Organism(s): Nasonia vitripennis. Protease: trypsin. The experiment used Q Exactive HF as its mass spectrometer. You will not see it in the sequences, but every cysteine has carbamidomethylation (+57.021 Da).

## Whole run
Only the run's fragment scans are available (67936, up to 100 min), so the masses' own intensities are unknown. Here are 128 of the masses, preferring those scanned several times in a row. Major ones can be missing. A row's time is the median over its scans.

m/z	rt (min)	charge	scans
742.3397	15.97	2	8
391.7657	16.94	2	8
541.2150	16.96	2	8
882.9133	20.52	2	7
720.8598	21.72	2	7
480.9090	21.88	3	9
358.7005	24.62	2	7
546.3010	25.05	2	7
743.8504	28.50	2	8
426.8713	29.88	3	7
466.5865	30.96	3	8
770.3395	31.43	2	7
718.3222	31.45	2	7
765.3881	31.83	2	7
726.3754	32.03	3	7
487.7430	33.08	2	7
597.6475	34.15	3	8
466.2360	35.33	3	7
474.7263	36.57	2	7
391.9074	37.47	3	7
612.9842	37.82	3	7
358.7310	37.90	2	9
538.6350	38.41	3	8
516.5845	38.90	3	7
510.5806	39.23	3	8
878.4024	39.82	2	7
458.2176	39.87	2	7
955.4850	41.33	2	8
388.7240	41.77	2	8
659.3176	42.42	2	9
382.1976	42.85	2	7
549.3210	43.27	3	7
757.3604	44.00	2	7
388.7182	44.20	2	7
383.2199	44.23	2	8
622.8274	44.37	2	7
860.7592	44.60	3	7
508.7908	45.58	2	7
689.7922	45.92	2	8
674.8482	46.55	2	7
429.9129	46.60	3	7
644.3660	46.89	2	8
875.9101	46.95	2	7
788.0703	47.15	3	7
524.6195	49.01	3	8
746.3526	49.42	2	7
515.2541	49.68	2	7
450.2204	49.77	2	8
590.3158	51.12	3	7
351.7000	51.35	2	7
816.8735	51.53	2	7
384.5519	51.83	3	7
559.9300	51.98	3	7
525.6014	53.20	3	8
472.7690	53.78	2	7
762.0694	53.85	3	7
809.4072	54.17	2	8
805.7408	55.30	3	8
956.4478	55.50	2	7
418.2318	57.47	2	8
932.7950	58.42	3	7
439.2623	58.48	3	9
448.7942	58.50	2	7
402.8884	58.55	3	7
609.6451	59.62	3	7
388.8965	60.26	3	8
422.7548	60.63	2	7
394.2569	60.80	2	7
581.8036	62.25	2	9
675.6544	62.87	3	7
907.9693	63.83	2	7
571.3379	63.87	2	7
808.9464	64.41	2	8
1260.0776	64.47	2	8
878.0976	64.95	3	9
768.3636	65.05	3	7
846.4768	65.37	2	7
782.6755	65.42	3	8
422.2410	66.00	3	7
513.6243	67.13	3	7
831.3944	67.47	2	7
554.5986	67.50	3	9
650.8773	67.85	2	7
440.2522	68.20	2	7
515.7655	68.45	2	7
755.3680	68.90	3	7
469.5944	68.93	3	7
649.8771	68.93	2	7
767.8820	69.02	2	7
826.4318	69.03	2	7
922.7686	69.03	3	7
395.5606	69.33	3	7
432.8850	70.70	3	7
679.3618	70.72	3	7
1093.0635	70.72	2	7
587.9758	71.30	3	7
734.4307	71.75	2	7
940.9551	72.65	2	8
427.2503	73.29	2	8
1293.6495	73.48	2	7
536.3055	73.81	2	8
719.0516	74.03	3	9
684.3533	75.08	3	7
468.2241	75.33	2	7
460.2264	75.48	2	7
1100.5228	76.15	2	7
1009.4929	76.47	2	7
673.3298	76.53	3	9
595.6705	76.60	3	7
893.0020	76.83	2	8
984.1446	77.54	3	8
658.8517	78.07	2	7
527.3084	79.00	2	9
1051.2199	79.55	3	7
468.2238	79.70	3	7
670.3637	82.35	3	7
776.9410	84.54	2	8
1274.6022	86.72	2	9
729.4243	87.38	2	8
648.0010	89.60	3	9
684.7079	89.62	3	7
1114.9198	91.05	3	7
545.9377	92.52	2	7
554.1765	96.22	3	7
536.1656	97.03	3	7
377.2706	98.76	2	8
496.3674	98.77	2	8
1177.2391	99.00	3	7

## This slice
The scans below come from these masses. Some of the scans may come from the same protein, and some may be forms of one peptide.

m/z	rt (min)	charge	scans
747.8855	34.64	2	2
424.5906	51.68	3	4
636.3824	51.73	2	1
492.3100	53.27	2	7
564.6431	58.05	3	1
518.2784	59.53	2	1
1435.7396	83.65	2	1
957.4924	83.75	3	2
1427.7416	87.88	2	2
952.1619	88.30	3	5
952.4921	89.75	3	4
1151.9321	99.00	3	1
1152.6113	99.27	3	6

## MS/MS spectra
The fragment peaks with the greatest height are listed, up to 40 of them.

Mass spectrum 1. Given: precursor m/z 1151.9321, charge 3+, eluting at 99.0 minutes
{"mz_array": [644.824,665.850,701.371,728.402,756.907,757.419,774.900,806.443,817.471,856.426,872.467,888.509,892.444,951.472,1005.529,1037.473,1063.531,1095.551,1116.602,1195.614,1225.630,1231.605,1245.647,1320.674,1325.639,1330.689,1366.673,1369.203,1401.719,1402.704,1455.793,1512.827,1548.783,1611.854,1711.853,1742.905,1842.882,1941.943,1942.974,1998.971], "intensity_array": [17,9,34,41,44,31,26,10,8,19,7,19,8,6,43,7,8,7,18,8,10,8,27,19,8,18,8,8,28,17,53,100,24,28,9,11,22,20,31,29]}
Putative IDs:
* ILNGELDHLPEVAFYMVGPIEEVAAKAESLAK (confidence 0.90)
From: ATP synthase subunit beta (A0A7M6UFJ1)
Assignments: b12++ (665.850), b13++ (701.371), y14++ (728.402), y15++ (756.907), b14++ (774.900), y16++ (806.443), y8+ (817.471), b15++ (856.426), y9+ (888.509), b8+ (892.444), b9+ (1005.529), y11+ (1116.602), b11+ (1231.605), y12+ (1245.647), b12+ (1330.689), b13+ (1401.719), y14+ (1455.793), y15+ (1512.827), b14+ (1548.783), y16+ (1611.854), b15+ (1711.853), y17+ (1742.905), b16+ (1842.882), b17+ (1941.943), b18+ (1998.971)

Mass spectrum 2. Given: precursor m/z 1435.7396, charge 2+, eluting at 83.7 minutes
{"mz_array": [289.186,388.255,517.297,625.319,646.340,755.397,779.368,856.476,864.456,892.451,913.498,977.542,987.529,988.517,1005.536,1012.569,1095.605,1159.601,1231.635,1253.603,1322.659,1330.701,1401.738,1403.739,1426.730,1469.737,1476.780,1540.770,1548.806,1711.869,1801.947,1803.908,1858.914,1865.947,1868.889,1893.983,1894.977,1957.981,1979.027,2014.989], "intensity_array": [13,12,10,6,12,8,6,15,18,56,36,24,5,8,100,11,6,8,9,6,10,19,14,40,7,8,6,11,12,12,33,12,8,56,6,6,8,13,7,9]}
Relative to scan 1, this peptide measures about 583.31 Da lighter. The peaks in common include scan 1's b8+, b9+, b12+, b13+, b14+ and b15+. Shifted by that mass: that scan's y17+ to 1159.601 (y11+ here).
Putative IDs:
* ILNGELDHLPEVAFYM[Oxidation]VGPIEEVAAK (confidence 0.99)
From: ATP synthase subunit beta (A0A7M6UFJ1)
Assignments: y3+ (289.186), y4+ (388.255), y5+ (517.297), y6+ (646.340), b7+ (755.397), y8+ (856.476), a8+ (864.456), b8+ (892.451), y9+ (913.498), a9+ (977.542), b9-H2O+ (987.529), b9-NH3+ (988.517), b9+ (1005.536), y10+ (1012.569), y11-CH4SO+ (1095.605), y11+ (1159.601), b11+ (1231.635), y12+ (1322.659), b12+ (1330.701), b13+ (1401.738), precursor-CH4SO++ (1403.739), precursor-H2O++ (1426.730), y13+ (1469.737), y14-CH4SO+ (1476.780), y14+ (1540.770), b14+ (1548.806), b15+ (1711.869), y17-CH4SO+ (1801.947), b16+ (1858.914), y17+ (1865.947), b17-CH4SO+ (1893.983), b17-CH4SO+ isotope (1894.977), b17+ (1957.981), y18+ (1979.027), b18+ (2014.989)

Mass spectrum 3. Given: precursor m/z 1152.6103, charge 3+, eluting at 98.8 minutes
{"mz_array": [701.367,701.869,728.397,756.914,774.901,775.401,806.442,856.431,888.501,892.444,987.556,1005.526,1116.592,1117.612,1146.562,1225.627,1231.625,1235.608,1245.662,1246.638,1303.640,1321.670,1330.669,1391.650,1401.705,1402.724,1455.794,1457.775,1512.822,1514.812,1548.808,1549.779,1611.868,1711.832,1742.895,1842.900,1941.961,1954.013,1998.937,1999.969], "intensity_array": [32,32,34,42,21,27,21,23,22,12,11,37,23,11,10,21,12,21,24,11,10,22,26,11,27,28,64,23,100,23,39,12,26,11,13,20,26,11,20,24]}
Putative IDs:
* ILNGELDHLPEVAFYMVGPIEEVAAKAESLAK as its M+2 isotope (confidence 0.90)
From: ATP synthase subunit beta (A0A7M6UFJ1)
Assignments: b13++ (701.367), b13++ isotope (701.869), y14++ (728.397), y15++ (756.914), b14++ (774.901), b14++ isotope (775.401), y16++ (806.442), b15++ (856.431), y9+ (888.501), b8+ (892.444), b9+ (1005.526), b11+ (1231.625), y12+ (1245.662), b12+ (1330.669), b13+ (1401.705), y14+ (1455.794), y15+ (1512.822), b14+ (1548.808), y16+ (1611.868), b15+ (1711.832), y17+ (1742.895), b16+ (1842.900), b17+ (1941.961)

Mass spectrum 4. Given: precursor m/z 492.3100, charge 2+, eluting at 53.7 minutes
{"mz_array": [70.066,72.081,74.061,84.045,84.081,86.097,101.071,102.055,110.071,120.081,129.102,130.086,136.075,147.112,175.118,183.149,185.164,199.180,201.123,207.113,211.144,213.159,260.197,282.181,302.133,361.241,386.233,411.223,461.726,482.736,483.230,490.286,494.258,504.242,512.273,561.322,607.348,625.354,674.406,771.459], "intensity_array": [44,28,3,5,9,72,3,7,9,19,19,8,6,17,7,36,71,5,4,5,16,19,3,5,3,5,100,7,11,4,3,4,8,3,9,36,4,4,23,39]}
Putative IDs:
* LVPLAETIK (confidence 0.99)
From: ATP synthase subunit beta (A0A7M6UFJ1)
Assignments: immonium P (70.066), immonium V (72.081), immonium T (74.061), immonium E-H2O (84.045), immonium K-NH3 (84.081), immonium L/I (86.097), immonium E (102.055), y1-H2O+ (129.102), y1-NH3+ (130.086), y1+ (147.112), int PL-CO (183.149), a2+ (185.164), int PL (211.144), b2+ (213.159), y2+ (260.197), int PLA (282.181), int AET (302.133), y3+ (361.241), y7++ (386.233), int PLAE (411.223), y4+ (490.286), int PLAET (512.273), y5+ (561.322), int PLAETI (625.354), y6+ (674.406), y7+ (771.459)

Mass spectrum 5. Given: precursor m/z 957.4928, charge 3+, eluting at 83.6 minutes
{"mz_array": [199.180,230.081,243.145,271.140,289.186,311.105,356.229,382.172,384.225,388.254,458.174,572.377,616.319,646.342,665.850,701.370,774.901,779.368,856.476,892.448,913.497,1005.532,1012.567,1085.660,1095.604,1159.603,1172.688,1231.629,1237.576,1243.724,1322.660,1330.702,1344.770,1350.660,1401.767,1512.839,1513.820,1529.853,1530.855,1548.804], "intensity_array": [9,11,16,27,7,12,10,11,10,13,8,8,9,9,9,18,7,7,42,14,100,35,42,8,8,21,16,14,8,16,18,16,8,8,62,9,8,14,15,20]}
The same neutral mass as scan 2, at another charge and at about the same time. Recurring here: scan 2's y3+, y4+, y6+, y8+, y9+, y10+, y11+ and y12+.
Putative IDs:
* ILNGELDHLPEVAFYM[Oxidation]VGPIEEVAAK (confidence 0.99)
From: ATP synthase subunit beta (A0A7M6UFJ1)
Assignments: a2+ (199.180), y3+ (289.186), int YM[Oxidation] (311.105), y4+ (388.254), int FYM[Oxidation] (458.174), b11++ (616.319), y6+ (646.342), b12++ (665.850), b13++ (701.370), b14++ (774.901), y8+ (856.476), b8+ (892.448), y9+ (913.497), b9+ (1005.532), y10+ (1012.567), y11-CH4SO+ (1095.604), y11+ (1159.603), b11+ (1231.629), y12+ (1322.660), b12+ (1330.702), b14+ (1548.804)

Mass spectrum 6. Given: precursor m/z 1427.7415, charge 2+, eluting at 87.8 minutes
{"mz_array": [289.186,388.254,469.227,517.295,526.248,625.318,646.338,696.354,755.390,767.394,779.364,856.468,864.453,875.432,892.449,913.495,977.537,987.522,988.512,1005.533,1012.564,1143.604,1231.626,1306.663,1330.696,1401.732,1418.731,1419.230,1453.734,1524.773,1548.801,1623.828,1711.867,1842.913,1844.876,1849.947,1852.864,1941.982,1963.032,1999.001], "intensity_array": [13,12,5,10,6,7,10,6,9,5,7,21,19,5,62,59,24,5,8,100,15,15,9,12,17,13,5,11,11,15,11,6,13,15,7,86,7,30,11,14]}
Relative to scan 5, the neutral mass is about 15.99 Da lighter. The peaks in common include scan 5's b12+, b14+, y3+, y4+, y6+, y8+, y9+ and y10+. Moved by the same mass: that scan's y11+ to 1143.604, y12+ to 1306.663.
Putative IDs:
* ILNGELDHLPEVAFYMVGPIEEVAAK (confidence 0.99)
From: ATP synthase subunit beta (A0A7M6UFJ1)
Assignments: y3+ (289.186), y4+ (388.254), int PIEE (469.227), y5+ (517.295), y6+ (646.338), b7+ (755.390), y8+ (856.468), a8+ (864.453), b8+ (892.449), y9+ (913.495), a9+ (977.537), b9-H2O+ (987.522), b9-NH3+ (988.512), b9+ (1005.533), y10+ (1012.564), y11+ (1143.604), b11+ (1231.626), y12+ (1306.663), b12+ (1330.696), b13+ (1401.732), precursor-H2O++ (1418.731), precursor-NH3++ (1419.230), y13+ (1453.734), y14+ (1524.773), b14+ (1548.801), y15+ (1623.828), b15+ (1711.867), b16+ (1842.913), y17+ (1849.947), b17+ (1941.982), y18+ (1963.032), b18+ (1999.001)

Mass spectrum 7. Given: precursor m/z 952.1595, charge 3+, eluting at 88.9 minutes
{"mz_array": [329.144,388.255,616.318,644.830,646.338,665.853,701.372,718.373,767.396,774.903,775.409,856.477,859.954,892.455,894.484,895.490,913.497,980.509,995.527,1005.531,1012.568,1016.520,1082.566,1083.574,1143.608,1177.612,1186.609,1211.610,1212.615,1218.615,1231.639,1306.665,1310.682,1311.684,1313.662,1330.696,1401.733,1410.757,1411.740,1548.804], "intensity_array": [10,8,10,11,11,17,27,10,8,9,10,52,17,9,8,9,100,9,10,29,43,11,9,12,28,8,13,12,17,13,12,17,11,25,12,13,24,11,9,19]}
The same neutral mass as scan 6, in a different charge state. The peaks in common include that scan's b14+, y4+, y6+, y8+, y9+, y10+, y11+ and y12+.
Putative IDs:
* ILNGELDHLPEVAFYMVGPIEEVAAK (confidence 0.90)
From: ATP synthase subunit beta (A0A7M6UFJ1)
Assignments: y4+ (388.255), b11++ (616.318), y12-H2O++ (644.830), y6+ (646.338), b12++ (665.853), b13++ (701.372), y13-H2O++ (718.373), b14++ (774.903), b14++ isotope (775.409), y8+ (856.477), b8+ (892.455), y9-H2O+ (895.490), y9+ (913.497), b9+ (1005.531), y10+ (1012.568), y11+ (1143.608), b11+ (1231.639), y12+ (1306.665), b12-NH3+ (1313.662), b12+ (1330.696), b13+ (1401.733), b14+ (1548.804)

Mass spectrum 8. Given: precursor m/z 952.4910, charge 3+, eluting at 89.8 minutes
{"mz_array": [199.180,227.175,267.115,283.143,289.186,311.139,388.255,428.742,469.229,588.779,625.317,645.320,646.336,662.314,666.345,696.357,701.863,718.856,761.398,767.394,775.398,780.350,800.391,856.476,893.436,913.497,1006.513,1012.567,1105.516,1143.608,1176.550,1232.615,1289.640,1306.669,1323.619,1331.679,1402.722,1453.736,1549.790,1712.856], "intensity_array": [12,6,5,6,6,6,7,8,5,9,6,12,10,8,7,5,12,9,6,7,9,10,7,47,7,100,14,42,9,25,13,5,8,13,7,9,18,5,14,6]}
Against scan 6, this peptide measures about 0.98 Da heavier. Recurring here: that scan's y4+, y6+, y8+, y9+, y10+, y11+, y12+ and y13+. Shifted by that mass: scan 6's b8+ to 893.436, b9+ to 1006.513, b11+ to 1232.615, b12+ to 1331.679, b13+ to 1402.722.
Putative IDs:
* ILN[Deamidated]GELDHLPEVAFYMVGPIEEVAAK (confidence 0.90)
From: ATP synthase subunit beta (A0A7M6UFJ1)
Assignments: a2+ (199.180), b2+ (227.175), int FY-CO (283.143), y3+ (289.186), int FY (311.139), y4+ (388.255), y8++ (428.742), int PIEE (469.229), y12-NH3++ (645.320), y6+ (646.336), b12++ (666.345), b13++ (701.863), y13-NH3++ (718.856), b14++ (775.398), y8+ (856.476), b8+ (893.436), y9+ (913.497), b9+ (1006.513), y10+ (1012.567), y11+ (1143.608), b11+ (1232.615), y12-NH3+ (1289.640), y12+ (1306.669), b12+ (1331.679), b13+ (1402.722), y13+ (1453.736), b14+ (1549.790), b15+ (1712.856)

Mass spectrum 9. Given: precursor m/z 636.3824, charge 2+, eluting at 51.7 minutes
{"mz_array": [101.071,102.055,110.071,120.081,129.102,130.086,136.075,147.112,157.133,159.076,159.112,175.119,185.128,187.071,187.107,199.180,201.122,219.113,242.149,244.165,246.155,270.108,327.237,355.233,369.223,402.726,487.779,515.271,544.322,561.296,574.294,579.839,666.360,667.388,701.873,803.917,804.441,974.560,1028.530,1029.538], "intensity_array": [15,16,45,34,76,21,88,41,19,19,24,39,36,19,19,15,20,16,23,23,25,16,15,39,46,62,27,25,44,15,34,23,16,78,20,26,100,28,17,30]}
Putative IDs:
* IALGIHGLQPPR (confidence 0.99)
From: Malic enzyme (A0A7M7TDU5)
Assignments: immonium Q (101.071), immonium H (110.071), a2+ (157.133), y1+ (175.119), b2+ (185.128), int LQ (242.149), a4+ (327.237), b4+ (355.233), y3+ (369.223), y7++ (402.726), y9++ (487.779), y10++ (544.322), y11++ (579.839), y6+ (667.388), y7+ (804.441)

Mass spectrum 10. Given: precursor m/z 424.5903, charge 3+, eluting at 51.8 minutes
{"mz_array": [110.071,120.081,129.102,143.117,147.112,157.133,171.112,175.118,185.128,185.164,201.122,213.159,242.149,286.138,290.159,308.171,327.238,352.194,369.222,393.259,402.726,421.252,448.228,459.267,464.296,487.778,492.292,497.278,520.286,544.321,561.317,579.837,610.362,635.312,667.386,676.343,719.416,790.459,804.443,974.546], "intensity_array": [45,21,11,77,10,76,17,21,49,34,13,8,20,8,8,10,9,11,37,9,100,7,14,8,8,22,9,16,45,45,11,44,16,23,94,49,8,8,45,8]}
The same neutral mass as scan 9, at another charge and at about the same time. The peaks in common include scan 9's y1+, y3+, y6+, y7+, y7++, y9++, y10++ and y11++.
Putative IDs:
* IALGIHGLQPPR (confidence 0.99)
From: Malic enzyme (A0A7M7TDU5)
Assignments: immonium H (110.071), int LG-CO (143.117), a2+ (157.133), int LG (171.112), y1+ (175.118), b2+ (185.128), int LQ (242.149), int GIH (308.171), y3-NH3+ (352.194), y3+ (369.222), y7++ (402.726), int LGIH (421.252), y8++ (459.267), y9++ (487.778), y4+ (497.278), y10++ (544.321), y11++ (579.837), y5+ (610.362), y6+ (667.386), y7+ (804.443), y9+ (974.546)

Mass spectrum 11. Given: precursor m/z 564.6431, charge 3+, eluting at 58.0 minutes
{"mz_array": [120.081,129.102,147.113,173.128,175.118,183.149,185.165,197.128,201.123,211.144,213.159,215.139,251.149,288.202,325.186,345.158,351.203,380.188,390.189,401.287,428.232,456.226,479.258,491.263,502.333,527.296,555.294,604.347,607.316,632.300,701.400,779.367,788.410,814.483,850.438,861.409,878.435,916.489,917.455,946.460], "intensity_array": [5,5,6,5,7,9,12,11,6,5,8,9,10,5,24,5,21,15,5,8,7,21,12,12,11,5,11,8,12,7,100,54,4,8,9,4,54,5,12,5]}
Putative IDs:
* IHEVQGDVIPINMVK (confidence 0.99)
From: Malic enzyme (A0A7M7TDU5)
Assignments: y1-H2O+ (129.102), y1+ (147.113), int IP-CO (183.149), int VI-CO (185.165), int IP (211.144), int VI (213.159), b2+ (251.149), int PIN (325.186), int NMV (345.158), y6++ (351.203), b3+ (380.188), b7++ (390.189), int PINM (456.226), b4+ (479.258), y4+ (491.263), int PINMV (555.294), y5+ (604.347), b5+ (607.316), y6+ (701.400), b7+ (779.367), y7+ (814.483), a8+ (850.438), b8-NH3+ (861.409), b8+ (878.435)

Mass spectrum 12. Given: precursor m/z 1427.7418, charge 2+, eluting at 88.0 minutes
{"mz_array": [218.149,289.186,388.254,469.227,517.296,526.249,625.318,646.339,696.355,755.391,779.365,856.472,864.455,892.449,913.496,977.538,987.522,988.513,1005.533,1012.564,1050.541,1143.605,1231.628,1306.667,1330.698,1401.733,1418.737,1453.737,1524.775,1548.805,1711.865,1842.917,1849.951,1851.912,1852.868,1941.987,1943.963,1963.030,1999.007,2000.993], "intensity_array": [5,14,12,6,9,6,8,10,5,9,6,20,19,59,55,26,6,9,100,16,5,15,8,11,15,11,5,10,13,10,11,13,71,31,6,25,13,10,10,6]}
Same precursor as scan 6 and at about the same time. Shared peaks include scan 6's y9+, y10+, y11+, y12+, y13+, y14+, y17+ and y18+.
Putative IDs:
* ILNGELDHLPEVAFYMVGPIEEVAAK (confidence 0.99)
From: ATP synthase subunit beta (A0A7M6UFJ1)
Assignments: y2+ (218.149), y3+ (289.186), y4+ (388.254), int PIEE (469.227), y5+ (517.296), y6+ (646.339), b7+ (755.391), y8+ (856.472), a8+ (864.455), b8+ (892.449), y9+ (913.496), a9+ (977.538), b9-H2O+ (987.522), b9-NH3+ (988.513), b9+ (1005.533), y10+ (1012.564), y19++ (1050.541), y11+ (1143.605), b11+ (1231.628), y12+ (1306.667), b12+ (1330.698), b13+ (1401.733), precursor-H2O++ (1418.737), y13+ (1453.737), y14+ (1524.775), b14+ (1548.805), b15+ (1711.865), b16+ (1842.917), y17+ (1849.951), b17+ (1941.987), y18+ (1963.030), b18+ (1999.007)

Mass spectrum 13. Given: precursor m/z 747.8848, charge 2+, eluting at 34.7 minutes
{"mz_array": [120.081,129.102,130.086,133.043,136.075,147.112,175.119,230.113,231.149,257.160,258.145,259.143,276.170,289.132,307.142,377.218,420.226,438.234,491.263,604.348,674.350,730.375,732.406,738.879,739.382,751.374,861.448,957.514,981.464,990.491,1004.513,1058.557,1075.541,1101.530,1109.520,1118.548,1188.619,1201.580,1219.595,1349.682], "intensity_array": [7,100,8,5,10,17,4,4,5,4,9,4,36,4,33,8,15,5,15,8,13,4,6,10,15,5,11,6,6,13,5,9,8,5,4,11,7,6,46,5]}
Putative IDs:
* FKTQEEQLALCK (confidence 0.99)
From: Malic enzyme (A0A7M7TDU5)
Assignments: immonium F (120.081), y1-H2O+ (129.102), y1-NH3+ (130.086), immonium C(cam) (133.043), y1+ (147.112), int TQ (230.113), b2-NH3+ (259.143), b2+ (276.170), y2-H2O+ (289.132), y2+ (307.142), b3+ (377.218), y3+ (420.226), y4+ (491.263), y5+ (604.348), y11++ (674.350), y6+ (732.406), precursor-H2O++ (738.879), precursor-H2O++ isotope (739.382), y7+ (861.448), y8+ (990.491), b9+ (1075.541), y9-NH3+ (1101.530), y9+ (1118.548), b10+ (1188.619), y10-H2O+ (1201.580), y10+ (1219.595)
Probable second peptide in the scan: QVTRPEFVTYQK/2 at m/z 748.40, with y3+ (438.234), b8+ (957.514), b9+ (1058.557), b11+ (1349.682)

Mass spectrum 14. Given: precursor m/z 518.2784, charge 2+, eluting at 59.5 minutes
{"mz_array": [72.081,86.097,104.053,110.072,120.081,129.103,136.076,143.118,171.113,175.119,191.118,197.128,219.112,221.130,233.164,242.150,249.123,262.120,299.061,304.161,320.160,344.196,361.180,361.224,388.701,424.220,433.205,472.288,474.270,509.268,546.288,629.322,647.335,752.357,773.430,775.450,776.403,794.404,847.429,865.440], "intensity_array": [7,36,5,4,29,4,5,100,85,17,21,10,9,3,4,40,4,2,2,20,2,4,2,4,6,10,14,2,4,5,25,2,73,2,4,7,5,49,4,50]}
Putative IDs:
* GLAFTLEER (confidence 0.99)
From: Malic enzyme (A0A7M7TDU5)
Assignments: immonium L/I (86.097), immonium F (120.081), a2+ (143.118), b2+ (171.113), y1+ (175.119), int AF-CO (191.118), int AF (219.112), int FT-CO (221.130), b3+ (242.150), int FT (249.123), y2+ (304.161), int AFT (320.160), y6-H2O++ (388.701), y7-H2O++ (424.220), y3+ (433.205), precursor-H2O++ (509.268), y4+ (546.288), y5-H2O+ (629.322), y5+ (647.335), y6+ (794.404), y7-H2O+ (847.429), y7+ (865.440)

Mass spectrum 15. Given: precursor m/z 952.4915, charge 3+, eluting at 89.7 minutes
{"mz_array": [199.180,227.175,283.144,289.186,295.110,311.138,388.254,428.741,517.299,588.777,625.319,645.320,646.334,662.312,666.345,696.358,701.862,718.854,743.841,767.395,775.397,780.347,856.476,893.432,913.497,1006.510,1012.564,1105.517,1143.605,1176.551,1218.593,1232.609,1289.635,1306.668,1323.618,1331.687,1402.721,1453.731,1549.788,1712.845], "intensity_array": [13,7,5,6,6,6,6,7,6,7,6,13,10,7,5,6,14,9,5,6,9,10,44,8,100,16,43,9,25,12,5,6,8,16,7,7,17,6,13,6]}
Same precursor as scan 8 and at about the same time. The peaks in common include that scan's y6+, y8+, y8++, y9+, y10+, y11+, y12+ and y13+.
Putative IDs:
* ILN[Deamidated]GELDHLPEVAFYMVGPIEEVAAK (confidence 0.90)
From: ATP synthase subunit beta (A0A7M6UFJ1)
Assignments: a2+ (199.180), b2+ (227.175), int FY-CO (283.144), y3+ (289.186), int YM (295.110), int FY (311.138), y4+ (388.254), y8++ (428.741), y5+ (517.299), y12-NH3++ (645.320), y6+ (646.334), b12++ (666.345), b13++ (701.862), y13-NH3++ (718.854), b14++ (775.397), y8+ (856.476), b8+ (893.432), y9+ (913.497), b9+ (1006.510), y10+ (1012.564), y11+ (1143.605), b11+ (1232.609), y12-NH3+ (1289.635), y12+ (1306.668), b12+ (1331.687), b13+ (1402.721), y13+ (1453.731), b14+ (1549.788), b15+ (1712.845)

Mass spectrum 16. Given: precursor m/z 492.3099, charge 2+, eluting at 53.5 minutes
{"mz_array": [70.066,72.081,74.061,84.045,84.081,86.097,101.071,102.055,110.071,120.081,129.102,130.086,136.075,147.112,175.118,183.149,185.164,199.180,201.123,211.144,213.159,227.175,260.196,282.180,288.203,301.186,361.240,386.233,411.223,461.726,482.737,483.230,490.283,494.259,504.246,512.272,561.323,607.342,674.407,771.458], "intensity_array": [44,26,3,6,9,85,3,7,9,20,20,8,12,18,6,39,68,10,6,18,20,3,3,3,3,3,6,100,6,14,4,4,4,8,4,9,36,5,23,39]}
The same precursor as scan 4 and at about the same time. Recurring here: scan 4's y1+, y2+, y3+, y4+, y5+, y6+, y7+ and y7++.
Putative IDs:
* LVPLAETIK (confidence 0.99)
From: ATP synthase subunit beta (A0A7M6UFJ1)
Assignments: immonium P (70.066), immonium V (72.081), immonium T (74.061), immonium E-H2O (84.045), immonium K-NH3 (84.081), immonium L/I (86.097), immonium E (102.055), y1-H2O+ (129.102), y1-NH3+ (130.086), y1+ (147.112), int PL-CO (183.149), a2+ (185.164), int PL (211.144), b2+ (213.159), y2+ (260.196), int PLA (282.180), y3+ (361.240), y7++ (386.233), int PLAE (411.223), y4+ (490.283), int PLAET (512.272), y5+ (561.323), y6+ (674.407), y7+ (771.458)

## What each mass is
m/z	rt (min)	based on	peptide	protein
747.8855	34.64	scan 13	FKTQEEQLALCK	Malic enzyme (A0A7M7TDU5)
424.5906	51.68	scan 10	IALGIHGLQPPR	Malic enzyme (A0A7M7TDU5)
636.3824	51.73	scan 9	IALGIHGLQPPR	Malic enzyme (A0A7M7TDU5)
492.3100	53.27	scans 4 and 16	LVPLAETIK	ATP synthase subunit beta (A0A7M6UFJ1)
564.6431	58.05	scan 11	IHEVQGDVIPINMVK	Malic enzyme (A0A7M7TDU5)
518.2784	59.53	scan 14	GLAFTLEER	Malic enzyme (A0A7M7TDU5)
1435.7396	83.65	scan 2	ILNGELDHLPEVAFYM[Oxidation]VGPIEEVAAK	ATP synthase subunit beta (A0A7M6UFJ1)
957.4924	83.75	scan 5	ILNGELDHLPEVAFYM[Oxidation]VGPIEEVAAK	ATP synthase subunit beta (A0A7M6UFJ1)
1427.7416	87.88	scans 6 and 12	ILNGELDHLPEVAFYMVGPIEEVAAK	ATP synthase subunit beta (A0A7M6UFJ1)
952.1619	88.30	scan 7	ILNGELDHLPEVAFYMVGPIEEVAAK	ATP synthase subunit beta (A0A7M6UFJ1)
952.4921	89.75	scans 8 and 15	ILN[Deamidated]GELDHLPEVAFYMVGPIEEVAAK	ATP synthase subunit beta (A0A7M6UFJ1)
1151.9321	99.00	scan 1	ILNGELDHLPEVAFYMVGPIEEVAAKAESLAK	ATP synthase subunit beta (A0A7M6UFJ1)
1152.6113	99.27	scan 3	ILNGELDHLPEVAFYMVGPIEEVAAKAESLAK as its M+2 isotope	ATP synthase subunit beta (A0A7M6UFJ1)

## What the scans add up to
- Scans 1, 2, 3, 4, 5, 6, 7, 8, 12, 15 and 16: 3 peptides of ATP synthase subunit beta (A0A7M6UFJ1). These scans cover residues 472-480 and 485-516 of its 517 residues.
- Scans 9, 10, 11, 13 and 14: 4 peptides of Malic enzyme (A0A7M7TDU5). These scans cover residues 38-52 and 65-97 of its 619 residues.